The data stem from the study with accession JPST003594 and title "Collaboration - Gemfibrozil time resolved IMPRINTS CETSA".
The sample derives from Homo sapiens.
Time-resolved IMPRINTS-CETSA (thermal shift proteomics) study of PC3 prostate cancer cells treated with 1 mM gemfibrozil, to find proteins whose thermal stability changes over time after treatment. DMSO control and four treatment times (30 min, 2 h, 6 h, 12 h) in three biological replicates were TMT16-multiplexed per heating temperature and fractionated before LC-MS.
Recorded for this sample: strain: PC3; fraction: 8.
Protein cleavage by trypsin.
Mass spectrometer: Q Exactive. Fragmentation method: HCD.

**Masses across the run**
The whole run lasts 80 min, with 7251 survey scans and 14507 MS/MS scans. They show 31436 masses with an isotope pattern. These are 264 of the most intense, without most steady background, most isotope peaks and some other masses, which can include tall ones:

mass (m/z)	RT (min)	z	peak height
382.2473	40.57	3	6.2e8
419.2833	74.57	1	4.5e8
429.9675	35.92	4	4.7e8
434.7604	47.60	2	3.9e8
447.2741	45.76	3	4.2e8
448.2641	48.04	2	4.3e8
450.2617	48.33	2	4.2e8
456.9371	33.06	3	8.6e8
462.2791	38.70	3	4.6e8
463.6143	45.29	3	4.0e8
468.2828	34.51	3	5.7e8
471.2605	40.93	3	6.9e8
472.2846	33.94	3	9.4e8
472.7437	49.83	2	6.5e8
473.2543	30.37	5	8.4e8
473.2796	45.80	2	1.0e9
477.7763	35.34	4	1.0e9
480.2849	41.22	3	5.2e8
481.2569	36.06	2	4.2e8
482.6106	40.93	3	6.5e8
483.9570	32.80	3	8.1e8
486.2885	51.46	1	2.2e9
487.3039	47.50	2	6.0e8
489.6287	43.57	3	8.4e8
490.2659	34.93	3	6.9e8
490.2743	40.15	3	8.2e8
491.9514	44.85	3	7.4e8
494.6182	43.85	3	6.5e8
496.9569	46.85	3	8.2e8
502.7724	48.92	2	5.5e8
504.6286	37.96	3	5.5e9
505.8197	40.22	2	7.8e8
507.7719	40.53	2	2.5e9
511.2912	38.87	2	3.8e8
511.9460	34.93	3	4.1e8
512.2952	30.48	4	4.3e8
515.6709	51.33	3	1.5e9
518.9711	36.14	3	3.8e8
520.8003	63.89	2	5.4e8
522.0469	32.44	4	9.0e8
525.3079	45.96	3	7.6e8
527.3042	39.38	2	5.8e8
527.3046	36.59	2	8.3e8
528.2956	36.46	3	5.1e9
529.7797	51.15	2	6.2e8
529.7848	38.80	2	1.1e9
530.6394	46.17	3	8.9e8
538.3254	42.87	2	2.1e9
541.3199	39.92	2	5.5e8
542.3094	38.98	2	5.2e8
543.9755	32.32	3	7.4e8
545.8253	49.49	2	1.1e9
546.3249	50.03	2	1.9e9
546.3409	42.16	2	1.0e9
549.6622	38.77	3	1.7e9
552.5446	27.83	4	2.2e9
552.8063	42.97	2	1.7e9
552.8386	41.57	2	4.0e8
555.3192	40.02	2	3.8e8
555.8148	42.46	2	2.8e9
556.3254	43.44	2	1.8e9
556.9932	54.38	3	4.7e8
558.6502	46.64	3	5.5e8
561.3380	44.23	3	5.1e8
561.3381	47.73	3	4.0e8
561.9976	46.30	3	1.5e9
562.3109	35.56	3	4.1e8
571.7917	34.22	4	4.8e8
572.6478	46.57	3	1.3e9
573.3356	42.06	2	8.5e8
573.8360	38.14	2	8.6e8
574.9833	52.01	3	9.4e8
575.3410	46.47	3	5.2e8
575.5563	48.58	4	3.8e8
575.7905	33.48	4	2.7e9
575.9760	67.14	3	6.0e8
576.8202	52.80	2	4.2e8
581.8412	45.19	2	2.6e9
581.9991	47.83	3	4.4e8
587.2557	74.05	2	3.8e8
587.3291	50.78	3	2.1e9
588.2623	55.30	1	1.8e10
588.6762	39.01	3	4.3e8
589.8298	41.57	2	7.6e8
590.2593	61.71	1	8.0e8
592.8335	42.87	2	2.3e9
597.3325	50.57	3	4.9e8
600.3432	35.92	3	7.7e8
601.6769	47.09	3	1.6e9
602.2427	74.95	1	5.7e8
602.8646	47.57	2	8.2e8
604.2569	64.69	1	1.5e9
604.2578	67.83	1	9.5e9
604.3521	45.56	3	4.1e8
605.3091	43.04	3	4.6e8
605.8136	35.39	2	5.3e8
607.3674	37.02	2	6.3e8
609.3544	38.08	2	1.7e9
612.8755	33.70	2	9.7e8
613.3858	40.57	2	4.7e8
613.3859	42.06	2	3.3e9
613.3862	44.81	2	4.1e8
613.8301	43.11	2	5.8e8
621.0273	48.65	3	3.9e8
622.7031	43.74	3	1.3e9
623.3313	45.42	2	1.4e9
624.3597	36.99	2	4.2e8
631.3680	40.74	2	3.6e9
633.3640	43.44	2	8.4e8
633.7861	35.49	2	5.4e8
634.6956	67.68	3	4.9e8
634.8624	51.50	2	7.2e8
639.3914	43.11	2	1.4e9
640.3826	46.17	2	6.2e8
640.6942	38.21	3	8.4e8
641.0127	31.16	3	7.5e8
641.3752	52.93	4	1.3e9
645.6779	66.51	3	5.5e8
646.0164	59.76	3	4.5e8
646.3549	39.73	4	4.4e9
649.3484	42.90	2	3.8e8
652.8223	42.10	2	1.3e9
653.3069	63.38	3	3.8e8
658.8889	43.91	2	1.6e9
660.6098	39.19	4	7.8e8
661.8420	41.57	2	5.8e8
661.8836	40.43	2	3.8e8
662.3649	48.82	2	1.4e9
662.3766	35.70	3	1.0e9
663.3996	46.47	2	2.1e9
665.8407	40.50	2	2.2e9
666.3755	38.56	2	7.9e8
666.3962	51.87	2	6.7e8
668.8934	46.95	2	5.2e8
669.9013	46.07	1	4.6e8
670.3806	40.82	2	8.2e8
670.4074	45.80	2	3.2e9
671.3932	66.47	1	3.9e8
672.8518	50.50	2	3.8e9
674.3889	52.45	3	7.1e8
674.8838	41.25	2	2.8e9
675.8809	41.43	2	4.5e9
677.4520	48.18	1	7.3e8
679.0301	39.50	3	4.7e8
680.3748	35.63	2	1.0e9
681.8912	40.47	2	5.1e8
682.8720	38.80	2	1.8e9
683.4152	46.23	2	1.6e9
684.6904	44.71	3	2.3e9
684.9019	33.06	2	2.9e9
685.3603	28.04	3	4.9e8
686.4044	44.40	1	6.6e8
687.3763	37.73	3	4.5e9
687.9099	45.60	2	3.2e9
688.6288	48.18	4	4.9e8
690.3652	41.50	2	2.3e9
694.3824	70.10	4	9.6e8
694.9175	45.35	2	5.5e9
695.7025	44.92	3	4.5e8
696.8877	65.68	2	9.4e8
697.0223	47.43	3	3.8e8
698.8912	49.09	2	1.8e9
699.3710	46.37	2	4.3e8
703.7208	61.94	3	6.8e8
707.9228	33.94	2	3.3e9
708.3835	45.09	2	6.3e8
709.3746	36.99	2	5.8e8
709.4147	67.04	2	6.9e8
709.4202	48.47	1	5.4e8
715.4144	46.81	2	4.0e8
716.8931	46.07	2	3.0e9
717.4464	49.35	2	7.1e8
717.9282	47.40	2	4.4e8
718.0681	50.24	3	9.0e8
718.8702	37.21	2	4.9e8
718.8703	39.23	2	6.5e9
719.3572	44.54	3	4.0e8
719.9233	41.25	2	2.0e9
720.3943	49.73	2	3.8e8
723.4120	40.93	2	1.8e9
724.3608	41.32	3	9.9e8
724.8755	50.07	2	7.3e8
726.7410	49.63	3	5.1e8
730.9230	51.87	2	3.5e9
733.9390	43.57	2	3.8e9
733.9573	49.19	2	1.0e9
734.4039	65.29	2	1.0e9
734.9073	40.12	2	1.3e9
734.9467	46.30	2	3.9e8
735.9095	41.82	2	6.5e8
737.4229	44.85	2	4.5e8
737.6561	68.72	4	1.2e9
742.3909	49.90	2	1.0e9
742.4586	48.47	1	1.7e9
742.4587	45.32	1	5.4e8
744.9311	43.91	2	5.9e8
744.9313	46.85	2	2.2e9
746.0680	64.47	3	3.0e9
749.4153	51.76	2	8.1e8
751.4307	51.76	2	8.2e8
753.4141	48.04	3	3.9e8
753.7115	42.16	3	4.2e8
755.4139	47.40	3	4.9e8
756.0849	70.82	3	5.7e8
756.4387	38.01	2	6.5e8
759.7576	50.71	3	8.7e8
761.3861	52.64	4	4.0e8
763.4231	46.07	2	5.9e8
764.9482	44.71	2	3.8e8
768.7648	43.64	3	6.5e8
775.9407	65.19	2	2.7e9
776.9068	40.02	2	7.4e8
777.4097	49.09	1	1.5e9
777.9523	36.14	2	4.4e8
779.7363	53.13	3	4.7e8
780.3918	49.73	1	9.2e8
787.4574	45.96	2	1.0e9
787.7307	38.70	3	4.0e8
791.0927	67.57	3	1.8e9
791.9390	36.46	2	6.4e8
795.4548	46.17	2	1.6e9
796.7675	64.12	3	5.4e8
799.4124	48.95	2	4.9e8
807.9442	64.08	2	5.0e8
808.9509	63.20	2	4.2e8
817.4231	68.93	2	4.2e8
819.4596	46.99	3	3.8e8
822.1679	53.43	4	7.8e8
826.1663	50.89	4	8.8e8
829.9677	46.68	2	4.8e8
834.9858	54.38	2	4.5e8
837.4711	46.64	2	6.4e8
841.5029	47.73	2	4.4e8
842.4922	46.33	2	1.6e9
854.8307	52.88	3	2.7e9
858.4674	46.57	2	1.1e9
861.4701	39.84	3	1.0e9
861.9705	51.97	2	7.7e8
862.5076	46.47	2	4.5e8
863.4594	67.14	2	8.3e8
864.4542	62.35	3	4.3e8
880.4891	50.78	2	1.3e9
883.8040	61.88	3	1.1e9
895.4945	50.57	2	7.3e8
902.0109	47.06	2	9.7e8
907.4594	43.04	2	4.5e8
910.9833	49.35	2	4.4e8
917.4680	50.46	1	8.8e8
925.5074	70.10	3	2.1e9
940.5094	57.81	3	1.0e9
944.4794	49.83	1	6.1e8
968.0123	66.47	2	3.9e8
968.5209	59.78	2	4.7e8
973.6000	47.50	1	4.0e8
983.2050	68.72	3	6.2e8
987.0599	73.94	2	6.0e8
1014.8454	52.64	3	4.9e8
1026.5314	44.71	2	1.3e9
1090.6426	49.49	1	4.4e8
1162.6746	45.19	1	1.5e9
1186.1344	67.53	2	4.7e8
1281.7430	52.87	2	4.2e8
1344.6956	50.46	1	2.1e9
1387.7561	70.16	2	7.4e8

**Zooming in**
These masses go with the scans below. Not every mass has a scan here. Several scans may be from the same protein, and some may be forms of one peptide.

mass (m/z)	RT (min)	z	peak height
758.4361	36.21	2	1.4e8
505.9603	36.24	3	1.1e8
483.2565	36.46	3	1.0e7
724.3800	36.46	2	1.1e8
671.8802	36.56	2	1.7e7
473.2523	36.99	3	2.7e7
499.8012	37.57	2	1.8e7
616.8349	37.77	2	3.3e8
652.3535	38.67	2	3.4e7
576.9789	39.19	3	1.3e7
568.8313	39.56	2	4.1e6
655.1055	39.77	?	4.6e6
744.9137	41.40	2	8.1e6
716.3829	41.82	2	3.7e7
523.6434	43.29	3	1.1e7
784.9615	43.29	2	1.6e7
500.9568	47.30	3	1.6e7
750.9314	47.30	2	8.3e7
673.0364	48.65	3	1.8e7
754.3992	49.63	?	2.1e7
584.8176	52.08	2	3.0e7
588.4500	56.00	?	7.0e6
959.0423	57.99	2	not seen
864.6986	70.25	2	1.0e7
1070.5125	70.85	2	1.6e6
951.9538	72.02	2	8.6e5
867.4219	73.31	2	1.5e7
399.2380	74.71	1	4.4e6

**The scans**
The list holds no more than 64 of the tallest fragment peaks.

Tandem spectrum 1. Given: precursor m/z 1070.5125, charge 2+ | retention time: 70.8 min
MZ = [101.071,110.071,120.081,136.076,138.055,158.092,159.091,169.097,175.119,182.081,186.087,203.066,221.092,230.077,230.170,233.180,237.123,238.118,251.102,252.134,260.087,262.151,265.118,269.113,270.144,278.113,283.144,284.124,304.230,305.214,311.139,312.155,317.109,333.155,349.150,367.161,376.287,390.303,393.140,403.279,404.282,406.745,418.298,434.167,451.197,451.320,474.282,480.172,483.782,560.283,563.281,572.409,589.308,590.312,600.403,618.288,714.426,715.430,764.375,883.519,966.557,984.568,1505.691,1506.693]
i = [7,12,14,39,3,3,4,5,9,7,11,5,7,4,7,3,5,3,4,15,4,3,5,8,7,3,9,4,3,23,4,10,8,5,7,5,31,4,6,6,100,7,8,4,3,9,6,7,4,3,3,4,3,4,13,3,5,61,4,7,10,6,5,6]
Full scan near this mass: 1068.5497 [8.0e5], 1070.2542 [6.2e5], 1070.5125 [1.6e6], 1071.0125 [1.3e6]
Peak annotations: 182.081 is y(1) +Y | 269.113 is y(2) +S | 404.282 is b(1) +(+304.21)-V | 600.403 is b(3) +PV | 715.430 is b(4) +D | 883.519 is b(6) +PA | 984.568 is b(7) +T | 251.102 is y(2)-H2O | 480.172 is y(5)-H2O | 966.557 is b(7)-H2O | 376.287 is a(1) | 572.409 is a(3) | 158.092 is internal-GQ-CO | 169.097 is internal-PA | 186.087 is internal-GQ | 203.066 is internal-DS | 221.092 is internal-YG | 230.077 is internal-GGD | 237.123 is internal-TY-CO | 252.134 is internal-PAT-H2O | 260.087 is internal-GDS | 265.118 is internal-TY | 270.144 is internal-PAT | 278.113 is internal-YGG | 283.144 is internal-FY-CO | 284.124 is internal-DPA | 311.139 is internal-FY | 312.155 is internal-PVD | 317.109 is internal-GGDS | 333.155 is internal-GQF | 349.150 is internal-YGQ | 393.140 is internal-YGGD | 618.288 is internal-PATYGQ | 101.071 is imm. Q | 120.081 is imm. F | 136.076 is imm. Y | 305.214 is tag ion
Ranked matches:
1. (+304.21)-VPVDPATYGQFYGGDSY - 90%
Source protein: Gelsolin (GSN, P06396)

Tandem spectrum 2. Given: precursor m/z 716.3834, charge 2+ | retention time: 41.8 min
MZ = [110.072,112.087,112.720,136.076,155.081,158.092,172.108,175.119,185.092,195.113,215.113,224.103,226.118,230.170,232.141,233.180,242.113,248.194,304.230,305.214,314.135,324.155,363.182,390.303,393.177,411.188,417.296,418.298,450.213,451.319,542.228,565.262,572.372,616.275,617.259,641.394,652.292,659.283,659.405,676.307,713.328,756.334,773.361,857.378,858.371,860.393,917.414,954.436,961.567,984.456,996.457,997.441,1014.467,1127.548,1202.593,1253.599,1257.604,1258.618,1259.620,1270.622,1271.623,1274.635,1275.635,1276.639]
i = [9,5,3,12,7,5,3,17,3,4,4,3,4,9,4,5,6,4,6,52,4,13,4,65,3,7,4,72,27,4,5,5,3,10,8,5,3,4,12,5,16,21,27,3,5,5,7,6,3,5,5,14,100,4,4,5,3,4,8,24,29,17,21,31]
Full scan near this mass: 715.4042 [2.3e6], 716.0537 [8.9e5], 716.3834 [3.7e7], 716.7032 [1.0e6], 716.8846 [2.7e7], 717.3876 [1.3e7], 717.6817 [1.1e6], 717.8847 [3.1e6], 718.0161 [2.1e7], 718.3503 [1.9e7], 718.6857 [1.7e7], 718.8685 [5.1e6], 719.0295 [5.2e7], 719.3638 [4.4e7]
Peak annotations: 175.119 is y(1) +R | 232.141 is y(2) +G | 363.182 is y(3) +M | 450.213 is y(4) +S | 676.307 is y(6) +PE | 773.361 is y(7) +P | 860.393 is y(8) +S | 917.414 is y(9) +G | 1014.467 is y(10) +P | 418.298 is b(1) +(+304.21)-I | 572.372 is b(3) +PG | 659.405 is b(4) +S | 158.092 is y(1)-NH3 | 215.113 is y(2)-NH3 | 659.283 is y(6)-NH3 | 756.334 is y(7)-NH3 | 996.457 is y(10)-H2O | 997.441 is y(10)-NH3 | 641.394 is b(4)-H2O | 390.303 is a(1) | 155.081 is internal-PG | 185.092 is internal-SP | 195.113 is internal-PP | 224.103 is internal-PGS-H2O | 242.113 is internal-PGS | 314.135 is internal-PES | 324.155 is internal-PPE | 411.188 is internal-SPPE | 542.228 is internal-PPESM | 565.262 is internal-PGSPPE | 112.087 is imm. R-NH3 | 305.214 is tag ion
Ranked matches:
1. (+304.21)-IPGSPPESMGR - 99%
Source protein: Rab GDP dissociation inhibitor beta (GDI2, P50395)

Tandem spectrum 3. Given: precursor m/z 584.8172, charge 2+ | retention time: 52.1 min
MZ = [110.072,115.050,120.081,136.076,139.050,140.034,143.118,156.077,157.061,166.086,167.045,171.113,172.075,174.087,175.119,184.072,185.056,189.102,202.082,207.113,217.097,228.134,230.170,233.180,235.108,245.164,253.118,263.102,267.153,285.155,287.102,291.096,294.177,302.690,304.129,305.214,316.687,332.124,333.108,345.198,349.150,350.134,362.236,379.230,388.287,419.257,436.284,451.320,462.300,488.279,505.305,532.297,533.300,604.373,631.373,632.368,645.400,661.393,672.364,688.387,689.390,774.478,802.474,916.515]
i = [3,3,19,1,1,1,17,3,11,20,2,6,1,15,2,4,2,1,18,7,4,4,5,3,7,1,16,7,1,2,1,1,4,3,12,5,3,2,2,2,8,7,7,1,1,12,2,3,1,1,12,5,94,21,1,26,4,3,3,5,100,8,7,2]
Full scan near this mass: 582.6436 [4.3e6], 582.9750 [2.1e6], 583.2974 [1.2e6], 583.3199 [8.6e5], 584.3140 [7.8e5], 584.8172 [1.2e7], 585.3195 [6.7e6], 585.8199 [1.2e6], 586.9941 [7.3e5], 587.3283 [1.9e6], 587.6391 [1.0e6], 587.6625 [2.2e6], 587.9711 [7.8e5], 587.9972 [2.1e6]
Peak annotations: 166.086 is y(1) +F | 253.118 is y(2) +S | 362.236 is b(1) +(+304.21)-G | 419.257 is b(2) +G | 533.300 is b(3) +N | 632.368 is b(4) +V | 689.390 is b(5) +G | 802.474 is b(6) +I | 916.515 is b(7) +N | 235.108 is y(2)-H2O | 349.150 is y(3)-H2O | 350.134 is y(3)-NH3 | 672.364 is b(5)-NH3 | 505.305 is a(3) | 604.373 is a(4) | 661.393 is a(5) | 774.478 is a(6) | 143.118 is internal-GI-CO | 171.113 is internal-GI | 174.087 is internal-NS-CO | 184.072 is internal-NS-H2O | 202.082 is internal-NS | 228.134 is internal-IN | 285.155 is internal-GIN | 120.081 is imm. F | 305.214 is tag ion
Ranked matches:
1. (+304.21)-GGNVGINSF - 99%
Source protein: Fatty acid synthase (FASN, P49327)

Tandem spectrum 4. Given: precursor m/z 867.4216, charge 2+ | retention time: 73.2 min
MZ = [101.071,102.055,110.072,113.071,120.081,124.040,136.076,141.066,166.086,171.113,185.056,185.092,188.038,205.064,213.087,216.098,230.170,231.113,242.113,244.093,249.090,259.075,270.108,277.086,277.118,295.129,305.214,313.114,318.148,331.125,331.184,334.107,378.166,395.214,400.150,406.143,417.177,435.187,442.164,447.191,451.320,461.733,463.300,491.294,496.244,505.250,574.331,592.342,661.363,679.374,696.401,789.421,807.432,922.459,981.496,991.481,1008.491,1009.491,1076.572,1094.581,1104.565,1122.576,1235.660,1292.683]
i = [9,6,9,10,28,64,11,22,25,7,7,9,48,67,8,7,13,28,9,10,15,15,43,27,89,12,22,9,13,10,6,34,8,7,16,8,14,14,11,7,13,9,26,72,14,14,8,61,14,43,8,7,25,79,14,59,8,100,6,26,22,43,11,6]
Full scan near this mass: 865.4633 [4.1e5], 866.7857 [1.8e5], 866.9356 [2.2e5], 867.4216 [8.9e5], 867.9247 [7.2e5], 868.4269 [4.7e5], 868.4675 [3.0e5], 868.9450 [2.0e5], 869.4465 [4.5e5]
Peak annotations: 166.086 is y(1) +F | 295.129 is y(2) +E | 442.164 is y(3) +M(+15.99) | 491.294 is b(1) +(+304.21)-W | 592.342 is b(2) +T | 679.374 is b(3) +S | 807.432 is b(4) +Q | 922.459 is b(5) +D | 1009.491 is b(6) +S | 1122.576 is b(7) +L | 1235.660 is b(8) +L | 1292.683 is b(9) +G | 277.118 is y(2)-H2O | 378.166 is y(3)-CH4SO | 435.187 is y(4)-CH4SO | 574.331 is b(2)-H2O | 661.363 is b(3)-H2O | 789.421 is b(4)-H2O | 991.481 is b(6)-H2O | 1104.565 is b(7)-H2O | 463.300 is a(1) | 981.496 is a(6) | 1094.581 is a(7) | 171.113 is internal-LG | 205.064 is internal-GM(+15.99) | 216.098 is internal-SQ | 244.093 is internal-QD | 249.090 is internal-M(+15.99)E-CO | 259.075 is internal-M(+15.99)E-H2O | 277.086 is internal-M(+15.99)E | 313.114 is internal-SQD-H2O | 318.148 is internal-LGM(+15.99) | 331.125 is internal-SQD | 334.107 is internal-GM(+15.99)E | 447.191 is internal-LGM(+15.99)E | 101.071 is imm. Q | 102.055 is imm. E | 120.081 is imm. F | 305.214 is tag ion
Ranked matches:
1. (+304.21)-WTSQDSLLGM(+15.99)EF - 99%
Source protein: Fatty acid synthase (FASN, P49327)

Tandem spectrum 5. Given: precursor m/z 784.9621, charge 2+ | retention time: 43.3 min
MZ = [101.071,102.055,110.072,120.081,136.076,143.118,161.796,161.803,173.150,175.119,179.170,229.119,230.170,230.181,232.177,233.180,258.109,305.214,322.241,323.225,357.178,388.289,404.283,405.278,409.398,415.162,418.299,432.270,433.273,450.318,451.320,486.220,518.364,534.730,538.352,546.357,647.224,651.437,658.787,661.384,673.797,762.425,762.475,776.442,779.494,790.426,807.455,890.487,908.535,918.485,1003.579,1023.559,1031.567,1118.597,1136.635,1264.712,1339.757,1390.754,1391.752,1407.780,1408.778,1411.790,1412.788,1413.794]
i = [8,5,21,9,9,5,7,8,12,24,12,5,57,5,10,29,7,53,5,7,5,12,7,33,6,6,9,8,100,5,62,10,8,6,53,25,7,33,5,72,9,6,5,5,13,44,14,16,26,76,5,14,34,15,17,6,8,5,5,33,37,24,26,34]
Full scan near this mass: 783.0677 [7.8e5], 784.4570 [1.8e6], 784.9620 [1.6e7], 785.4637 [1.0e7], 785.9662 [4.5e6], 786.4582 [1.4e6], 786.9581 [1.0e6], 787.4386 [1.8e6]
Peak annotations: 451.320 is y(1) +K(+304.21) | 538.352 is y(2) +S | 651.437 is y(3) +L | 779.494 is y(4) +Q | 908.535 is y(5) +E | 1023.559 is y(6) +D | 433.273 is b(1) +(+304.21)-Q | 546.357 is b(2) +L | 661.384 is b(3) +D | 790.426 is b(4) +E | 918.485 is b(5) +Q | 1031.567 is b(6) +L | 1118.597 is b(7) +S | 405.278 is a(1) | 518.364 is a(2) | 890.487 is a(5) | 1003.579 is a(6) | 776.442 is prec-NH3(2+) | 229.119 is internal-LD | 258.109 is internal-EQ | 486.220 is internal-LDEQ | 101.071 is imm. Q | 102.055 is imm. E | 305.214 is tag ion
Ranked matches:
1. (+304.21)-QLDEQLSK(+304.21) - 99%
Source protein: Golgin subfamily A member 3 (GOLGA3, Q08378)

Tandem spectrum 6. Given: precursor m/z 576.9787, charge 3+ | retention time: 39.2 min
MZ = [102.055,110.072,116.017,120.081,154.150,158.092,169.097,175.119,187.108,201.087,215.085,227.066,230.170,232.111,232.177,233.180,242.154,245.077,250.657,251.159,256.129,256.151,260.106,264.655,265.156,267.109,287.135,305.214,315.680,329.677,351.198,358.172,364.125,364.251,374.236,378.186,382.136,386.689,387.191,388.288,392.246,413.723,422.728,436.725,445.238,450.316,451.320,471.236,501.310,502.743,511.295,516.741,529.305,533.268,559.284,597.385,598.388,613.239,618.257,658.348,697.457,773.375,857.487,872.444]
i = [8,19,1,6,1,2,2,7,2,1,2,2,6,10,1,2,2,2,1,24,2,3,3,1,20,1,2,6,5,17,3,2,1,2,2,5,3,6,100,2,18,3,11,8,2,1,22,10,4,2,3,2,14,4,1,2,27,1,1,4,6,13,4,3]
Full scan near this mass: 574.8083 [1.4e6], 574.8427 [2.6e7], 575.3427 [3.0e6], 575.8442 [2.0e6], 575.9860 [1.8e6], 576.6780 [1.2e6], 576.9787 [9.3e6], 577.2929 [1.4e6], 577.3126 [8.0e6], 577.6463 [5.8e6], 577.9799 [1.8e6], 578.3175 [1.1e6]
Peak annotations: 451.320 is y(1) +K(+304.21) | 598.388 is y(2) +F | 697.457 is y(3) +V | 857.487 is y(4) +C(+57.02) | 392.246 is b(1) +(+304.21)-S | 529.305 is b(2) +H | 265.156 is b(2)(2+) | 658.348 is b(3) +E | 329.677 is b(3)(2+) | 773.375 is b(4) +D | 387.191 is b(4)(2+) | 872.444 is b(5) +V | 436.725 is b(5)(2+) | 516.741 is b(6)(2+) +C(+57.02) | 511.295 is b(2)-H2O | 256.151 is b(2)-H2O(2+) | 378.186 is b(4)-H2O(2+) | 364.251 is a(1) | 501.310 is a(2) | 227.066 is internal-ED-H2O | 232.111 is internal-VC(+57.02)-CO | 245.077 is internal-ED | 260.106 is internal-VC(+57.02) | 267.109 is internal-HE | 364.125 is internal-HED-H2O | 382.136 is internal-HED | 102.055 is imm. E | 110.072 is imm. H | 120.081 is imm. F | 305.214 is tag ion
Ranked matches:
1. (+304.21)-SHEDVC(+57.02)VFK(+304.21) - 99%
Source protein: Histone-arginine methyltransferase CARM1 (CARM1, Q86X55)

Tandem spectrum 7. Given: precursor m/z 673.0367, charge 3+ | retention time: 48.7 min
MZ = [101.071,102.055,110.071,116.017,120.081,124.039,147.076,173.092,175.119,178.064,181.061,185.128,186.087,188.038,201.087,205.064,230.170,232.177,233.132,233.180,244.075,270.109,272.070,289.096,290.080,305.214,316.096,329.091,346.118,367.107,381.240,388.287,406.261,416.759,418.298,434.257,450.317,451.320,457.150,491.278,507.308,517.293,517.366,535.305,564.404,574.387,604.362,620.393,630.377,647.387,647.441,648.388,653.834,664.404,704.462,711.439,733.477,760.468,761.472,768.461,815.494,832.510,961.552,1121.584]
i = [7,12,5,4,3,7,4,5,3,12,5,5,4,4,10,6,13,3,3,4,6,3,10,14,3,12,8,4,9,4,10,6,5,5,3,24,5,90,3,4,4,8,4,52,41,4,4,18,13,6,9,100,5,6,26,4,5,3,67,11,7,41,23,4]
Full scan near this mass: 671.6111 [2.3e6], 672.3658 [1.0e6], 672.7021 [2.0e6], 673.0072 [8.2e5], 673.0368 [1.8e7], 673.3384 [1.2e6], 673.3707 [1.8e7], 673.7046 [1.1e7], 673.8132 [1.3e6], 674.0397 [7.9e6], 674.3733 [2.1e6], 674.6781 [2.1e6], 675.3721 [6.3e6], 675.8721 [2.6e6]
Peak annotations: 451.320 is y(1) +K(+304.21) | 564.404 is y(2) +I | 711.439 is y(3) +M(+15.99) | 768.461 is y(4) +G | 434.257 is b(1) +(+304.21)-E | 535.305 is b(2) +T | 648.388 is b(3) +I | 761.472 is b(4) +L | 832.510 is b(5) +A | 961.552 is b(6) +E | 1121.584 is b(7) +C(+57.02) | 647.441 is y(3)-CH4SO | 704.462 is y(4)-CH4SO | 517.293 is b(2)-H2O | 630.377 is b(3)-H2O | 406.261 is a(1) | 507.308 is a(2) | 620.393 is a(3) | 733.477 is a(4) | 173.092 is internal-AE-CO | 185.128 is internal-LA | 186.087 is internal-QG | 201.087 is internal-AE | 205.064 is internal-GM(+15.99) | 272.070 is internal-EC(+57.02)-H2O | 289.096 is internal-C(+57.02)Q | 290.080 is internal-EC(+57.02) | 346.118 is internal-C(+57.02)QG | 101.071 is imm. Q | 102.055 is imm. E | 305.214 is tag ion
Ranked matches:
1. (+304.21)-ETILAEC(+57.02)QGM(+15.99)IK(+304.21) - 99%
Source protein: Cullin-5 (CUL5, Q93034)

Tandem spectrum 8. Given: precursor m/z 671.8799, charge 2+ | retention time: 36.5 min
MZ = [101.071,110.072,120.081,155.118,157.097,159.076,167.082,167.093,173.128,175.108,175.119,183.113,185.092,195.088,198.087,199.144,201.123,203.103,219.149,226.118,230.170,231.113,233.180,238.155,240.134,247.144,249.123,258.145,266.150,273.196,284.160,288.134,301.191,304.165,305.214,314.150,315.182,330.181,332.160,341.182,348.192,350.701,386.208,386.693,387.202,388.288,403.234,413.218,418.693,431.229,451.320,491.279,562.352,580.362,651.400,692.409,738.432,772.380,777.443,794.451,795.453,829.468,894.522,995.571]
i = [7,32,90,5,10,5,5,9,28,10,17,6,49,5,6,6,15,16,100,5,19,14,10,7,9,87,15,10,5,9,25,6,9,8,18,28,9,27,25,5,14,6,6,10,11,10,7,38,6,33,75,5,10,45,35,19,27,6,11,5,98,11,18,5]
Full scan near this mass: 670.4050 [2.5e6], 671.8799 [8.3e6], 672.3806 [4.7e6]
Peak annotations: 451.320 is y(1) +K(+304.21) | 580.362 is y(2) +E | 651.400 is y(3) +A | 738.432 is y(4) +S | 795.453 is y(5) +G | 894.522 is y(6) +V | 995.571 is y(7) +T | 247.144 is b(2) +VF | 348.192 is b(3) +T | 562.352 is y(2)-H2O | 777.443 is y(5)-H2O | 330.181 is b(3)-H2O | 431.229 is b(4)-H2O | 219.149 is a(2) | 157.097 is internal-VG | 159.076 is internal-SA | 173.128 is internal-TV-CO | 175.108 is internal-TT-CO | 183.113 is internal-TV-H2O | 185.092 is internal-TT-H2O | 201.123 is internal-TV | 203.103 is internal-TT | 231.113 is internal-FT-H2O | 240.134 is internal-TVG-H2O | 249.123 is internal-FT | 258.145 is internal-TVG | 120.081 is imm. F | 305.214 is tag ion
Ranked matches:
1. VFTTVGSAEK(+304.21) - 99%
Source protein: Fatty acid synthase (FASN, P49327)

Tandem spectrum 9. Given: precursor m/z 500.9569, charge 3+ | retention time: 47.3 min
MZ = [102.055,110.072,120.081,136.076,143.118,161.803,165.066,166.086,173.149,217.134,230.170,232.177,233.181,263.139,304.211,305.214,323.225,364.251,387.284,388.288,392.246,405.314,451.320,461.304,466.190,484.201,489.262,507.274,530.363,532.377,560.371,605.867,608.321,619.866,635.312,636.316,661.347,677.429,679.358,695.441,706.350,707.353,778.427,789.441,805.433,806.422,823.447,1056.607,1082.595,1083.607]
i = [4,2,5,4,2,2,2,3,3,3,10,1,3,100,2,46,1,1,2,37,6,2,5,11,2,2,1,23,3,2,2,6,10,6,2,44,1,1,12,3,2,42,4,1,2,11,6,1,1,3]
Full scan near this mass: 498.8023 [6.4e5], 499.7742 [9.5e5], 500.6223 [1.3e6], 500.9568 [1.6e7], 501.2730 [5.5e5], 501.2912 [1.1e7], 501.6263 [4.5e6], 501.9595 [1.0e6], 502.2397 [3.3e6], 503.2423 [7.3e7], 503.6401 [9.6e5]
Peak annotations: 166.086 is y(1) +F | 263.139 is y(2) +P | 695.441 is y(3) +K(+304.21) | 392.246 is b(1) +(+304.21)-S | 507.274 is b(2) +D | 636.316 is b(3) +E | 707.353 is b(4) +A | 806.422 is b(5) +V | 619.866 is b(6)(2+) +K(+304.21) | 677.429 is y(3)-H2O | 489.262 is b(2)-H2O | 364.251 is a(1) | 608.321 is a(3) | 679.358 is a(4) | 778.427 is a(5) | 530.363 is internal-K(+304.21)P | 532.377 is internal-VK(+304.21) | 102.055 is imm. E | 120.081 is imm. F | 305.214 is tag ion
Ranked matches:
1. (+304.21)-SDEAVK(+304.21)PF - 99%
Source protein: Fatty acid synthase (FASN, P49327)

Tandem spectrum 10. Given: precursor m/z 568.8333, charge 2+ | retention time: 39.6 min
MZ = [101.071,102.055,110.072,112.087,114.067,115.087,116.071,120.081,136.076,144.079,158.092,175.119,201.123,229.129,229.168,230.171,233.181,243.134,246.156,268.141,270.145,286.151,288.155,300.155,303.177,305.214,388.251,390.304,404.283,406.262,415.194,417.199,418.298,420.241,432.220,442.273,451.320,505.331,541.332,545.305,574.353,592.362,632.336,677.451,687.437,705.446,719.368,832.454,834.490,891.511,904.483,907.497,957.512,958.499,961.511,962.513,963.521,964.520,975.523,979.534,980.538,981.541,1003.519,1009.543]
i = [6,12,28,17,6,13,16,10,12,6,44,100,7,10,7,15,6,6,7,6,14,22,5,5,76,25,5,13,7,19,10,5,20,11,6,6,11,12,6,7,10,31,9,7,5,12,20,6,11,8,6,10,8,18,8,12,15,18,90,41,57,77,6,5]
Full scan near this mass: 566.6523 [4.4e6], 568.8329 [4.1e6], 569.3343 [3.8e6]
Peak annotations: 175.119 is y(1) +R | 246.156 is y(2) +A | 303.177 is y(3) +G | 432.220 is y(4) +E | 545.305 is y(5) +L | 632.336 is y(6) +S | 719.368 is y(7) +S | 418.298 is b(1) +(+304.21)-I | 505.331 is b(2) +S | 592.362 is b(3) +S | 705.446 is b(4) +L | 834.490 is b(5) +E | 891.511 is b(6) +G | 158.092 is y(1)-NH3 | 229.129 is y(2)-NH3 | 286.151 is y(3)-NH3 | 415.194 is y(4)-NH3 | 574.353 is b(3)-H2O | 687.437 is b(4)-H2O | 390.304 is a(1) | 677.451 is a(4) | 270.145 is internal-SSL-H2O | 288.155 is internal-SSL | 300.155 is internal-LEG | 417.199 is internal-SSLE | 102.055 is imm. E | 112.087 is imm. R-NH3 | 305.214 is tag ion
Ranked matches:
1. (+304.21)-ISSLEGAR - 99%
Source protein: Fatty acid synthase (FASN, P49327)

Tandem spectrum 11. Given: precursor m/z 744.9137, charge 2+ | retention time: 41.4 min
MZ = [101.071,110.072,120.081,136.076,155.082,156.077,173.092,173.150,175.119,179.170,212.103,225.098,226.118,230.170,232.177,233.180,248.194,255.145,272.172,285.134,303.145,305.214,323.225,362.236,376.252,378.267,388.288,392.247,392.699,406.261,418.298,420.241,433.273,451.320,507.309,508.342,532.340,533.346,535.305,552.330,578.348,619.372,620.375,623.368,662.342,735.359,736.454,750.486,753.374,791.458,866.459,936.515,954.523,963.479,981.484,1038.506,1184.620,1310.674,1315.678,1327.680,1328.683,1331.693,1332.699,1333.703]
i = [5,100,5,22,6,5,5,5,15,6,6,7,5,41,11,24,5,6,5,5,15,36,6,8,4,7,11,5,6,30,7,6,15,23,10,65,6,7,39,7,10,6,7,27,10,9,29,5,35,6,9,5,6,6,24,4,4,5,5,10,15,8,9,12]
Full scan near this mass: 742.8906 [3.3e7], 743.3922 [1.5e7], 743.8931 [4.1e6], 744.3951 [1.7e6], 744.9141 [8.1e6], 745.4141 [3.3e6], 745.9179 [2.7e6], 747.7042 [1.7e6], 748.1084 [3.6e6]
Peak annotations: 451.320 is y(1) +K(+304.21) | 508.342 is y(2) +G | 623.368 is y(3) +D | 736.454 is y(4) +L | 954.523 is y(5) +W(+31.99) | 406.261 is b(1) +(+304.21)-T | 535.305 is b(2) +E | 753.374 is b(3) +W(+31.99) | 866.459 is b(4) +L | 981.484 is b(5) +D | 1038.506 is b(6) +G | 936.515 is y(5)-H2O | 735.359 is b(3)-H2O | 963.479 is b(5)-H2O | 378.267 is a(1) | 507.309 is a(2) | 305.214 is tag ion
Ranked matches:
1. (+304.21)-TEW(+31.99)LDGK(+304.21) - 90%
Source protein: Peptidyl-prolyl cis-trans isomerase A (PPIA, P62937) (or a close relative)

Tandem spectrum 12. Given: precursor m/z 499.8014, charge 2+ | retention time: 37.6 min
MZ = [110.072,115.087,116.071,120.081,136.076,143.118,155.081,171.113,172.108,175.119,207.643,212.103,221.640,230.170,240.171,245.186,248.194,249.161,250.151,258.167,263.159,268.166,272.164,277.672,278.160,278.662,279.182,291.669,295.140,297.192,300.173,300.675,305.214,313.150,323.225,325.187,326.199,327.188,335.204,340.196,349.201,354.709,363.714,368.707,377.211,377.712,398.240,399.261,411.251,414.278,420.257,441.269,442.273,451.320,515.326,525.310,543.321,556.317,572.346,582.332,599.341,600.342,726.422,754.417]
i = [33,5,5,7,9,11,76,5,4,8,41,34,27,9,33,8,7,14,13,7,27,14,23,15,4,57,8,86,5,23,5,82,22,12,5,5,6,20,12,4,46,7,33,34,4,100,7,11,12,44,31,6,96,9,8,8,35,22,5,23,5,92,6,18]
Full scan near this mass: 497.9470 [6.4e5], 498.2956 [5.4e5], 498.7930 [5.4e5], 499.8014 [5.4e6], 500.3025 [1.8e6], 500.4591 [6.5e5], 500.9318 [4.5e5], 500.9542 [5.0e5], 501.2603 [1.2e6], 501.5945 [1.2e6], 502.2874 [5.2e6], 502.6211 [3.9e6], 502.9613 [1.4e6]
Peak annotations: 245.186 is y(2) +IL | 399.261 is y(4) +PG | 442.273 is b(1) +(+304.21)-H | 543.321 is b(2) +T | 600.342 is b(3) +G | 349.201 is b(4)(2+) +P | 754.417 is b(5) +G | 377.712 is b(5)(2+) | 525.310 is b(2)-H2O | 582.332 is b(3)-H2O | 340.196 is b(4)-H2O(2+) | 368.707 is b(5)-H2O(2+) | 414.278 is a(1) | 515.326 is a(2) | 572.346 is a(3) | 726.422 is a(5) | 212.103 is internal-GPG | 268.166 is internal-PGI | 313.150 is internal-TGPG | 325.187 is internal-GPGI | 110.072 is imm. H | 305.214 is tag ion
Ranked matches:
1. (+304.21)-HTGPGIL - 60%
2. (+304.21)-HTGPGLL - 30%
The I/L forms fit the peaks equally well.
Source protein: Peptidyl-prolyl cis-trans isomerase A (PPIA, P62937) (or a close relative)

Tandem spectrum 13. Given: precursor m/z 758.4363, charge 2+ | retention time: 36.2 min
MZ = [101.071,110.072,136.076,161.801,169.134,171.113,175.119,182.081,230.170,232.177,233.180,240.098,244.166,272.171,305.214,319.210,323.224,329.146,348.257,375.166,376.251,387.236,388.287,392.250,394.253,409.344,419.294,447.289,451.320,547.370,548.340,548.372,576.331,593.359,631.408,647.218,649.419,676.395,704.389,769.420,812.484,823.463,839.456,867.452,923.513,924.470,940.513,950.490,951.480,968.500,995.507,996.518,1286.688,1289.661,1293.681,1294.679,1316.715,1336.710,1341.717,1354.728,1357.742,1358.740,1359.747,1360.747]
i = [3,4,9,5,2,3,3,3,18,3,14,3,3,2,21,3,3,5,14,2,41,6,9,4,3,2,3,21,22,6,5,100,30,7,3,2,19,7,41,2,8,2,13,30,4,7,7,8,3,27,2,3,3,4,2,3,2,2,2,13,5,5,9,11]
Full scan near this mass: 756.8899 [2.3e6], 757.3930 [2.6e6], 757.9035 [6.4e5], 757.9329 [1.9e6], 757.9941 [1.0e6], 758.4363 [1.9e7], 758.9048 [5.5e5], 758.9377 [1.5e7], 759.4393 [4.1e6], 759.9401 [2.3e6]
Peak annotations: 451.320 is y(1) +K(+304.21) | 548.372 is y(2) +P | 649.419 is y(3) +T | 812.484 is y(4) +Y | 376.251 is b(1) +(+304.21)-A | 447.289 is b(2) +A | 576.331 is b(3) +E | 704.389 is b(4) +Q | 867.452 is b(5) +Y | 968.500 is b(6) +T | 631.408 is y(3)-H2O | 923.513 is y(5)-NH3 | 950.490 is b(6)-H2O | 951.480 is b(6)-NH3 | 348.257 is a(1) | 419.294 is a(2) | 548.340 is a(3) | 676.395 is a(4) | 839.456 is a(5) | 329.146 is internal-AEQ | 101.071 is imm. Q | 136.076 is imm. Y | 305.214 is tag ion
Ranked matches:
1. (+304.21)-AAEQYTPK(+304.21) - 99%
Source protein: Fatty acid synthase (FASN, P49327)

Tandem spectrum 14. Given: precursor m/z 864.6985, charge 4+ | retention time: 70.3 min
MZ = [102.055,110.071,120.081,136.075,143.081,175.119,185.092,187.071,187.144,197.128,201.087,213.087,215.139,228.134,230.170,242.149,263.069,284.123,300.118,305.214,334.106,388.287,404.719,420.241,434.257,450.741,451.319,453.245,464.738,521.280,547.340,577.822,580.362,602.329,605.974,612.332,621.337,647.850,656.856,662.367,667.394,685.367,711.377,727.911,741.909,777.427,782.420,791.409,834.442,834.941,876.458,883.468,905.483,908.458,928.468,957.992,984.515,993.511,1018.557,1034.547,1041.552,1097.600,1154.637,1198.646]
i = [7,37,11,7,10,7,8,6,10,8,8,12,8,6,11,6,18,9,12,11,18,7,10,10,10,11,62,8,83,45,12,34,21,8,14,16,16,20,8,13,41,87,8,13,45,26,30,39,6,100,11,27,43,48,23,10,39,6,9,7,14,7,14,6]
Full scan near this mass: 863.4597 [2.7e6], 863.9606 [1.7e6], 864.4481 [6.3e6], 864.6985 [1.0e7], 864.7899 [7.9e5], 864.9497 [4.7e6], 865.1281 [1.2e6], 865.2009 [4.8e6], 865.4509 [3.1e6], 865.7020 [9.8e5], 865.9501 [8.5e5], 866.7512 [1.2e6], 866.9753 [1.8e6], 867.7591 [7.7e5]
Peak annotations: 451.319 is y(1) +K(+304.21) | 580.362 is y(2) +E | 667.394 is y(3) +S | 782.420 is y(4) +D | 883.468 is y(5) +T | 984.515 is y(6) +T | 1097.600 is y(7) +I | 1198.646 is y(8) +T | 420.241 is b(1) +(+304.21)-D | 662.367 is b(3) +LE | 791.409 is b(4) +E | 928.468 is b(5) +H | 464.738 is b(5)(2+) | 1041.552 is b(6) +I | 521.280 is b(6)(2+) | 1154.637 is b(7) +I | 577.822 is b(7)(2+) | 621.337 is b(8)(2+) +S | 656.856 is b(9)(2+) +A | 685.367 is b(10)(2+) +G | 741.909 is b(11)(2+) +L | 777.427 is b(12)(2+) +A | 834.941 is b(13)(2+) +D | 908.458 is b(14)(2+) +M(+15.99) | 957.992 is b(15)(2+) +V | 993.511 is b(16)(2+) +A | 612.332 is b(8)-H2O(2+) | 647.850 is b(9)-H2O(2+) | 143.081 is internal-AA | 187.071 is internal-AD | 187.144 is internal-TI-CO | 197.128 is internal-TI-H2O | 201.087 is internal-AE | 215.139 is internal-TI | 242.149 is internal-AGL | 263.069 is internal-DM(+15.99) | 334.106 is internal-ADM(+15.99) | 102.055 is imm. E | 110.071 is imm. H | 305.214 is tag ion
Ranked matches:
1. (+304.21)-DLEEHIISAGLADM(+15.99)VAAAETITTDSEK(+304.21) at M+1 - 99%
Source protein: Cullin-5 (CUL5, Q93034)

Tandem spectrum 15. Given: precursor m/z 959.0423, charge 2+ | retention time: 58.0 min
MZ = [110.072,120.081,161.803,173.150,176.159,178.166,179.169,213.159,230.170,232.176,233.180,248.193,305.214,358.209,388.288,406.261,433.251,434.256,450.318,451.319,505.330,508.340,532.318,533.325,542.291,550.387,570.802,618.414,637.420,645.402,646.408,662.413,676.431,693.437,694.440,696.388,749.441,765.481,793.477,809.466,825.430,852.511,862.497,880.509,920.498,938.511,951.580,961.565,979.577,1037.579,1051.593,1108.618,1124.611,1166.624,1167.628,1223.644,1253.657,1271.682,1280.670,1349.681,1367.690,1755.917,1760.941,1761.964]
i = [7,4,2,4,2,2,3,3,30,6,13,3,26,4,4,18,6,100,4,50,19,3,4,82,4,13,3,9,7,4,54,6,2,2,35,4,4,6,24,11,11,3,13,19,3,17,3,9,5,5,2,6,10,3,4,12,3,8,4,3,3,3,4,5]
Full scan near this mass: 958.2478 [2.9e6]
Peak annotations: 451.319 is y(1) +K(+304.21) | 550.387 is y(2) +V | 637.420 is y(3) +S | 694.440 is y(4) +G | 809.466 is y(5) +D | 938.511 is y(6) +E | 1037.579 is y(7) +V | 1124.611 is y(8) +S | 1271.682 is y(9) +F | 434.256 is b(1) +(+304.21)-E | 533.325 is b(2) +V | 646.408 is b(3) +I | 793.477 is b(4) +F | 880.509 is b(5) +S | 979.577 is b(6) +V | 1108.618 is b(7) +E | 1223.644 is b(8) +D | 1280.670 is b(9) +G | 1367.690 is b(10) +S | 676.431 is y(4)-H2O | 920.498 is y(6)-H2O | 1253.657 is y(9)-H2O | 862.497 is b(5)-H2O | 961.565 is b(6)-H2O | 1349.681 is b(10)-H2O | 406.261 is a(1) | 505.330 is a(2) | 618.414 is a(3) | 765.481 is a(4) | 852.511 is a(5) | 951.580 is a(6) | 213.159 is internal-VI | 120.081 is imm. F | 305.214 is tag ion
Ranked matches:
1. (+304.21)-EVIFSVEDGSVK(+304.21) - 99%
Source protein: Echinoderm microtubule-associated protein-like 2 (EML2, O95834)

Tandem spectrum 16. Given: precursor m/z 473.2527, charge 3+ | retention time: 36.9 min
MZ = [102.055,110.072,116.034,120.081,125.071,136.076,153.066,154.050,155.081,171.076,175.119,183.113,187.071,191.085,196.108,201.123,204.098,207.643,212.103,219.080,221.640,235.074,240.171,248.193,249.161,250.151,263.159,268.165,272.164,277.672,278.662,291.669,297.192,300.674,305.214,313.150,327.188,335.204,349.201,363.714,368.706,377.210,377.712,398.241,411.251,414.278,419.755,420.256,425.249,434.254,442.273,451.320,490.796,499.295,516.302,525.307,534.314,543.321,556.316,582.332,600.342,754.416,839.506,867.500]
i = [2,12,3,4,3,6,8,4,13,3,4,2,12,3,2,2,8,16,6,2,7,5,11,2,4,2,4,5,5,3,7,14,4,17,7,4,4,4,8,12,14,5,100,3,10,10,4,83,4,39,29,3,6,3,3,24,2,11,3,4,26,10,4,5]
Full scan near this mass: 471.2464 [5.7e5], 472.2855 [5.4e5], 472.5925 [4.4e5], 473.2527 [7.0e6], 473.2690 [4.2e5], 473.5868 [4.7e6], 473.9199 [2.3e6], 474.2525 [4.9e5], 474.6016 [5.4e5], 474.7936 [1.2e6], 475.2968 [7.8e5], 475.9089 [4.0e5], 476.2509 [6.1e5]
Peak annotations: 204.098 is y(2) +AN | 442.273 is b(1) +(+304.21)-H | 221.640 is b(1)(2+) | 543.321 is b(2) +T | 272.164 is b(2)(2+) | 600.342 is b(3) +G | 300.674 is b(3)(2+) | 349.201 is b(4)(2+) +P | 754.416 is b(5) +G | 377.712 is b(5)(2+) | 867.500 is b(6) +I | 434.254 is b(6)(2+) | 490.796 is b(7)(2+) +L | 534.314 is b(8)(2+) +S | 116.034 is y(1)-NH3 | 187.071 is y(2)-NH3 | 525.307 is b(2)-H2O | 263.159 is b(2)-H2O(2+) | 582.332 is b(3)-H2O | 291.669 is b(3)-H2O(2+) | 368.706 is b(5)-H2O(2+) | 425.249 is b(6)-H2O(2+) | 414.278 is a(1) | 839.506 is a(6) | 155.081 is internal-GP | 183.113 is internal-LS-H2O | 191.085 is internal-M(+15.99)A-CO | 201.123 is internal-LS | 212.103 is internal-GPG | 219.080 is internal-M(+15.99)A | 235.074 is internal-SM(+15.99) | 268.165 is internal-PGI | 313.150 is internal-TGPG | 110.072 is imm. H | 305.214 is tag ion
Ranked matches:
1. (+304.21)-HTGPGILSM(+15.99)AN - 65%
2. (+304.21)-HTGPGLLSM(+15.99)AN - 30%
The I/L forms fit the peaks equally well.
Source protein: Peptidyl-prolyl cis-trans isomerase A (PPIA, P62937) (or a close relative)

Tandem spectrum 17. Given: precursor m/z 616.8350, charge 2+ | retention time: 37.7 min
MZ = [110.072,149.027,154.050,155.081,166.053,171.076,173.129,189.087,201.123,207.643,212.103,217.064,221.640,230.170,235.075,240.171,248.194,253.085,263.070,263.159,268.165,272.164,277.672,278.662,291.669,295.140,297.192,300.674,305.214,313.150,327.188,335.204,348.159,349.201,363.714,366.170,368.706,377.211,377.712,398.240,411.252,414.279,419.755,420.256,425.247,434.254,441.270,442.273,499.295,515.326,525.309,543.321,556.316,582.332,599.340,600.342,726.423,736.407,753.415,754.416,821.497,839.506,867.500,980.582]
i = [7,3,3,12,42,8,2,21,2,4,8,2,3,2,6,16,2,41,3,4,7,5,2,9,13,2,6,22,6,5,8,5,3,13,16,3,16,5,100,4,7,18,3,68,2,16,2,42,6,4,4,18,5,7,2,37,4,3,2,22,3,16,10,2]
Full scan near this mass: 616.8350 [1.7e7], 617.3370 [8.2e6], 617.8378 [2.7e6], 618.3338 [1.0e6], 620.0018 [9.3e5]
Peak annotations: 166.053 is y(1) +M(+15.99) | 253.085 is y(2) +S | 366.170 is y(3) +L | 442.273 is b(1) +(+304.21)-H | 543.321 is b(2) +T | 600.342 is b(3) +G | 349.201 is b(4)(2+) +P | 754.416 is b(5) +G | 377.712 is b(5)(2+) | 867.500 is b(6) +I | 434.254 is b(6)(2+) | 980.582 is b(7) +L | 189.087 is y(2)-CH4SO | 235.075 is y(2)-H2O | 348.159 is y(3)-H2O | 525.309 is b(2)-H2O | 582.332 is b(3)-H2O | 736.407 is b(5)-H2O | 368.706 is b(5)-H2O(2+) | 425.247 is b(6)-H2O(2+) | 414.279 is a(1) | 515.326 is a(2) | 726.423 is a(5) | 839.506 is a(6) | 155.081 is internal-GP | 173.129 is internal-LS-CO | 201.123 is internal-LS | 212.103 is internal-GPG | 268.165 is internal-PGI | 313.150 is internal-TGPG | 110.072 is imm. H | 305.214 is tag ion
Ranked matches:
1. (+304.21)-HTGPGILSM(+15.99) - 65%
2. (+304.21)-HTGPGLLSM(+15.99) - 30%
The I/L forms fit the peaks equally well.
Source protein: Peptidyl-prolyl cis-trans isomerase A (PPIA, P62937) (or a close relative)

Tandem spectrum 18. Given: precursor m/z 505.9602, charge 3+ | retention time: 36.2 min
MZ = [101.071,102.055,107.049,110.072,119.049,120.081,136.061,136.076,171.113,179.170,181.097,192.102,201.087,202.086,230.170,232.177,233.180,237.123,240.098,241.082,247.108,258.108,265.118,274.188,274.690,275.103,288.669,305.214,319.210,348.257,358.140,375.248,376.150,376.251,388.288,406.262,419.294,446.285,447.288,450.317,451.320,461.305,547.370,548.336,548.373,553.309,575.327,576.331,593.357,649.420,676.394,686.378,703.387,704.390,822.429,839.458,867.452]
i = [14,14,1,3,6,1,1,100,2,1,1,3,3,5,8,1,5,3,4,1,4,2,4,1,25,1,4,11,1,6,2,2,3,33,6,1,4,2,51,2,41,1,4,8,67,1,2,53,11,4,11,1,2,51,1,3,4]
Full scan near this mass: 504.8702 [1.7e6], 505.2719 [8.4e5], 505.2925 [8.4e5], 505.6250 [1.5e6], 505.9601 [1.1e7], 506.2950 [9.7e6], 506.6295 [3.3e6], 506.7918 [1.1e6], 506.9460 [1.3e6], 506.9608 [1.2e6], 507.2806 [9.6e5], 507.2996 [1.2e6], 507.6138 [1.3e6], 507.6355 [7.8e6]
The same neutral mass as scan 13, in a different charge state and at about the same time. Recurring here: scan 13's b(1), b(2), b(3), b(4), b(5), y(1), y(2) and y(3).
Peak annotations: 451.320 is y(1) +K(+304.21) | 548.373 is y(2) +P | 274.690 is y(2)(2+) | 649.420 is y(3) +T | 376.251 is b(1) +(+304.21)-A | 447.288 is b(2) +A | 576.331 is b(3) +E | 704.390 is b(4) +Q | 867.452 is b(5) +Y | 686.378 is b(4)-H2O | 348.257 is a(1) | 419.294 is a(2) | 548.336 is a(3) | 676.394 is a(4) | 839.458 is a(5) | 201.087 is internal-AE | 237.123 is internal-YT-CO | 240.098 is internal-EQ-H2O | 247.108 is internal-YT-H2O | 258.108 is internal-EQ | 265.118 is internal-YT | 101.071 is imm. Q | 102.055 is imm. E | 136.076 is imm. Y | 305.214 is tag ion
Ranked matches:
1. (+304.21)-AAEQYTPK(+304.21) - 99%
Source protein: Fatty acid synthase (FASN, P49327)

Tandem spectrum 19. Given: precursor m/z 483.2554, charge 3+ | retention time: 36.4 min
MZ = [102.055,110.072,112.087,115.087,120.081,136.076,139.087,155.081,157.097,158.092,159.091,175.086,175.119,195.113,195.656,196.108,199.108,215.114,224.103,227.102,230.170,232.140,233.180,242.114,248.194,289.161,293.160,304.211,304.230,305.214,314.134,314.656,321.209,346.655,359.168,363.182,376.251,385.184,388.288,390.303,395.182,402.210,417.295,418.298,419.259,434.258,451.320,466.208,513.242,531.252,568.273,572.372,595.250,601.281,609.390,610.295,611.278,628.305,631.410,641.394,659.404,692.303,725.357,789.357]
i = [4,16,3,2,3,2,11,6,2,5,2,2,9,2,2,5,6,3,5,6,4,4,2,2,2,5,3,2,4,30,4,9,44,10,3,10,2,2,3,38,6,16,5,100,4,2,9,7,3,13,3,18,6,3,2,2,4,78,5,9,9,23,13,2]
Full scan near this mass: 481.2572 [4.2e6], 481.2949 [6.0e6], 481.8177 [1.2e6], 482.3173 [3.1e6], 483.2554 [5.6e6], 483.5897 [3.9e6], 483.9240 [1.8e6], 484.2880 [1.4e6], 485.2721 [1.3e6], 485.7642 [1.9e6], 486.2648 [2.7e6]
Relative to scan 2, this peptide measures about 15.99 Da heavier. Shared peaks include that scan's b(1), b(3), b(4), y(1) and y(2). Moved by the same mass: that scan's y(4) to 466.208, y(6) to 692.303, y(7) to 789.357.
Peak annotations: 175.119 is y(1) +R | 232.140 is y(2) +G | 466.208 is y(4) +SM(+15.99) | 595.250 is y(5) +E | 692.303 is y(6) +P | 346.655 is y(6)(2+) | 789.357 is y(7) +P | 395.182 is y(7)(2+) | 418.298 is b(1) +(+304.21)-I | 572.372 is b(3) +PG | 659.404 is b(4) +S | 158.092 is y(1)-NH3 | 215.114 is y(2)-NH3 | 402.210 is y(4)-CH4SO | 531.252 is y(5)-CH4SO | 628.305 is y(6)-CH4SO | 314.656 is y(6)-CH4SO(2+) | 725.357 is y(7)-CH4SO | 363.182 is y(7)-CH4SO(2+) | 641.394 is b(4)-H2O | 390.303 is a(1) | 631.410 is a(4) | 155.081 is internal-PG | 195.113 is internal-PP | 199.108 is internal-PE-CO | 224.103 is internal-PGS-H2O | 227.102 is internal-PE | 242.114 is internal-PGS | 314.134 is internal-PES | 102.055 is imm. E | 112.087 is imm. R-NH3 | 305.214 is tag ion
Ranked matches:
1. (+304.21)-IPGSPPESM(+15.99)GR - 99%
Source protein: Rab GDP dissociation inhibitor beta (GDI2, P50395)

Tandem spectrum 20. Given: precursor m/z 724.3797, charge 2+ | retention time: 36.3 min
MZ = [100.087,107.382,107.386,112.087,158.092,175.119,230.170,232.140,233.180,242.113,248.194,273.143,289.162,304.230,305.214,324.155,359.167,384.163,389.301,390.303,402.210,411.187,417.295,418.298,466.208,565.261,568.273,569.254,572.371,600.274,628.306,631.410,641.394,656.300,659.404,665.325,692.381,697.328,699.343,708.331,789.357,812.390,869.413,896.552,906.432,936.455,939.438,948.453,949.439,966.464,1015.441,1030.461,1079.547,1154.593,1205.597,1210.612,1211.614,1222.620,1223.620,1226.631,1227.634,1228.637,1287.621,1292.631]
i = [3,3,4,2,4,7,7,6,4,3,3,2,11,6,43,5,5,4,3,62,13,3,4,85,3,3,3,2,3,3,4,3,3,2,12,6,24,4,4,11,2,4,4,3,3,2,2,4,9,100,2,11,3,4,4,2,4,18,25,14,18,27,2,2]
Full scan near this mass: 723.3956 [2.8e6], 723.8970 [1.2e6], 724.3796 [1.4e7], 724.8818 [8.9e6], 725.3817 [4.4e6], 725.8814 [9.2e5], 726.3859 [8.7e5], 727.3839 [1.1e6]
Same neutral mass as scan 19, in a different charge state and at about the same time. The peaks in common include that scan's b(1), b(3), b(4), y(1), y(2), y(4) and y(7).
Peak annotations: 175.119 is y(1) +R | 232.140 is y(2) +G | 466.208 is y(4) +SM(+15.99) | 789.357 is y(7) +PPE | 1030.461 is y(10) +PGS | 418.298 is b(1) +(+304.21)-I | 572.371 is b(3) +PG | 659.404 is b(4) +S | 158.092 is y(1)-NH3 | 402.210 is y(4)-CH4SO | 628.306 is y(6)-CH4SO | 812.390 is y(8)-CH4SO | 869.413 is y(9)-CH4SO | 966.464 is y(10)-CH4SO | 641.394 is b(4)-H2O | 390.303 is a(1) | 631.410 is a(4) | 692.381 is prec-CH4SO(2+) | 242.113 is internal-PGS | 324.155 is internal-PPE | 411.187 is internal-SPPE | 565.261 is internal-PGSPPE | 112.087 is imm. R-NH3 | 305.214 is tag ion
Ranked matches:
1. (+304.21)-IPGSPPESM(+15.99)GR - 99%
Source protein: Rab GDP dissociation inhibitor beta (GDI2, P50395)

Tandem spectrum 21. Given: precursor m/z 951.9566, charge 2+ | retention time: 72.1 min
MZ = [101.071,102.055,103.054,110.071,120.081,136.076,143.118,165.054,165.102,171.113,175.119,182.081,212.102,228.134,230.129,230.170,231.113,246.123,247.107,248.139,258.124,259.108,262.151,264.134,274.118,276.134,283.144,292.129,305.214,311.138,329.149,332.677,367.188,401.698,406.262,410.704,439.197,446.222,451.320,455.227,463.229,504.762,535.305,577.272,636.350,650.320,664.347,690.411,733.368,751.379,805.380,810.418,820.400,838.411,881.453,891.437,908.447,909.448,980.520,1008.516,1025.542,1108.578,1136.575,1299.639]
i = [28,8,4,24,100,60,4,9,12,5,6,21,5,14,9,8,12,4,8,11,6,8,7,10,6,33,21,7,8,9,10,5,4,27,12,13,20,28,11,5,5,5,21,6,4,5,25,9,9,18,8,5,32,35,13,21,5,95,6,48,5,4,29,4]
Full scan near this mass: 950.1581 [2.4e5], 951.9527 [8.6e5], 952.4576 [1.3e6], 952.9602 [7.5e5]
Peak annotations: 182.081 is y(1) +Y | 329.149 is y(2) +F | 406.262 is b(1) +(+304.21)-T | 535.305 is b(2) +E | 664.347 is b(3) +E | 751.379 is b(4) +S | 838.411 is b(5) +S | 909.448 is b(6) +A | 1008.516 is b(7) +V | 1136.575 is b(8) +Q | 1299.639 is b(9) +Y | 311.138 is y(2)-H2O | 439.197 is y(3)-H2O | 733.368 is b(4)-H2O | 820.400 is b(5)-H2O | 891.437 is b(6)-H2O | 636.350 is a(3) | 810.418 is a(5) | 881.453 is a(6) | 980.520 is a(7) | 1108.578 is a(8) | 143.118 is internal-AV-CO | 171.113 is internal-AV | 228.134 is internal-VQ | 248.139 is internal-FQ-CO | 264.134 is internal-QY-CO | 276.134 is internal-FQ | 292.129 is internal-QY | 101.071 is imm. Q | 102.055 is imm. E | 120.081 is imm. F | 136.076 is imm. Y | 305.214 is tag ion
Ranked matches:
1. (+304.21)-TEESSAVQYFQFY - 99%
Source protein: Histone-arginine methyltransferase CARM1 (CARM1, Q86X55)

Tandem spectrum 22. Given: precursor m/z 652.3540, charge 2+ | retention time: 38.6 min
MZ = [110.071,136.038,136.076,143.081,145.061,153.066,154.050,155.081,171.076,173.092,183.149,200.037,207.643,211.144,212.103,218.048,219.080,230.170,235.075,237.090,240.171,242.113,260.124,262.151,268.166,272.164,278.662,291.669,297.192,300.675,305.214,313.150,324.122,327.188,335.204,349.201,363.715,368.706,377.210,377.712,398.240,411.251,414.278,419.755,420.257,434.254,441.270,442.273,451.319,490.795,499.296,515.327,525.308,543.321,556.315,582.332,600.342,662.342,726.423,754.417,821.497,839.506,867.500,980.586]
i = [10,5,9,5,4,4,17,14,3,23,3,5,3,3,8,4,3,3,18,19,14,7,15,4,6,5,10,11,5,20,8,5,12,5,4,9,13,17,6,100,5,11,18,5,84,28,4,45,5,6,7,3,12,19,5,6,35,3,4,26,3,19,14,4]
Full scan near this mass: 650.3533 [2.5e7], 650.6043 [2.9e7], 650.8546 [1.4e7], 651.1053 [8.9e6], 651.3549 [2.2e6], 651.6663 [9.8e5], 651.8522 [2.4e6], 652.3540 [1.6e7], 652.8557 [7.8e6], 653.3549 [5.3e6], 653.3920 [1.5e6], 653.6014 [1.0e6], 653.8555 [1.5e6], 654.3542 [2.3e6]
Peak annotations: 237.090 is y(2) +M(+15.99)A | 324.122 is y(3) +S | 442.273 is b(1) +(+304.21)-H | 543.321 is b(2) +T | 600.342 is b(3) +G | 754.417 is b(5) +PG | 377.712 is b(5)(2+) | 867.500 is b(6) +I | 434.254 is b(6)(2+) | 980.586 is b(7) +L | 490.795 is b(7)(2+) | 173.092 is y(2)-CH4SO | 219.080 is y(2)-H2O | 260.124 is y(3)-CH4SO | 525.308 is b(2)-H2O | 582.332 is b(3)-H2O | 368.706 is b(5)-H2O(2+) | 414.278 is a(1) | 515.327 is a(2) | 726.423 is a(5) | 839.506 is a(6) | 155.081 is internal-GP | 212.103 is internal-GPG | 235.075 is internal-SM(+15.99) | 268.166 is internal-PGI | 313.150 is internal-TGPG | 110.071 is imm. H | 305.214 is tag ion
Ranked matches:
1. (+304.21)-HTGPGILSM(+15.99)A - 65%
2. (+304.21)-HTGPGLLSM(+15.99)A - 30%
The I/L forms fit the peaks equally well.
Source protein: Peptidyl-prolyl cis-trans isomerase A (PPIA, P62937) (or a close relative)

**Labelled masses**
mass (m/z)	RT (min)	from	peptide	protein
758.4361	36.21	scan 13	(+304.21)-AAEQYTPK(+304.21)	FASN
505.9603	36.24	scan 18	(+304.21)-AAEQYTPK(+304.21)	FASN
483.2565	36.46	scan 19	(+304.21)-IPGSPPESM(+15.99)GR	GDI2
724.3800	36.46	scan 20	(+304.21)-IPGSPPESM(+15.99)GR	GDI2
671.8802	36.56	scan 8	VFTTVGSAEK(+304.21)	FASN
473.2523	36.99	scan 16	(+304.21)-HTGPGILSM(+15.99)AN (I or L uncertain)	PPIA (or a close relative)
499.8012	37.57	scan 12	(+304.21)-HTGPGIL (I or L uncertain)	PPIA (or a close relative)
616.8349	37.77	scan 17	(+304.21)-HTGPGILSM(+15.99) (I or L uncertain)	PPIA (or a close relative)
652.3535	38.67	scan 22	(+304.21)-HTGPGILSM(+15.99)A (I or L uncertain)	PPIA (or a close relative)
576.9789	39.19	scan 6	(+304.21)-SHEDVC(+57.02)VFK(+304.21)	CARM1
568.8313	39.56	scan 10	(+304.21)-ISSLEGAR	FASN
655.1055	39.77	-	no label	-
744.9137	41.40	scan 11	(+304.21)-TEW(+31.99)LDGK(+304.21)	PPIA (or a close relative)
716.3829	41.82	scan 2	(+304.21)-IPGSPPESMGR	GDI2
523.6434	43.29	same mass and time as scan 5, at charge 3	(+304.21)-QLDEQLSK(+304.21)	GOLGA3
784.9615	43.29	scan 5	(+304.21)-QLDEQLSK(+304.21)	GOLGA3
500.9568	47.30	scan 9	(+304.21)-SDEAVK(+304.21)PF	FASN
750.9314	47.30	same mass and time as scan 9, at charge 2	(+304.21)-SDEAVK(+304.21)PF	FASN
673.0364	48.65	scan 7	(+304.21)-ETILAEC(+57.02)QGM(+15.99)IK(+304.21)	CUL5
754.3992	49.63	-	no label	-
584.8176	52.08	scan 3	(+304.21)-GGNVGINSF	FASN
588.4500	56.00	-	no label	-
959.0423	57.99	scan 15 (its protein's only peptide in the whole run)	(+304.21)-EVIFSVEDGSVK(+304.21)	EML2 (rests on one peptide)
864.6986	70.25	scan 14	(+304.21)-DLEEHIISAGLADM(+15.99)VAAAETITTDSEK(+304.21) at M+1	CUL5
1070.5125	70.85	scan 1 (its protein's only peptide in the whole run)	(+304.21)-VPVDPATYGQFYGGDSY	GSN (rests on one peptide)
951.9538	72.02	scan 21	(+304.21)-TEESSAVQYFQFY	CARM1
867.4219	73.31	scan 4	(+304.21)-WTSQDSLLGM(+15.99)EF	FASN
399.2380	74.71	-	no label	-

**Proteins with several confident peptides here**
- Scans 3, 4, 8, 9, 10, 13 and 18: 6 peptides of Fatty acid synthase (FASN, P49327). These scans cover residues 385-393, 523-530, 1592-1603, 1695-1704, 1946-1953 and 2429-2436 of its 2511 residues.
- Scans 6 and 21: 2 peptides of Histone-arginine methyltransferase CARM1 (CARM1, Q86X55). These scans cover residues 73-81 and 141-153 of its 608 residues.
- Scans 7 and 14: 2 peptides of Cullin-5 (CUL5, Q93034). These scans cover residues 275-286 and 313-339 of its 780 residues.
- Scans 11, 12, 16, 17 and 22: 5 peptides of Peptidyl-prolyl cis-trans isomerase A (PPIA, P62937). These scans cover residues 92-102 and 119-125 of its 165 residues. Each could also come from a close relative.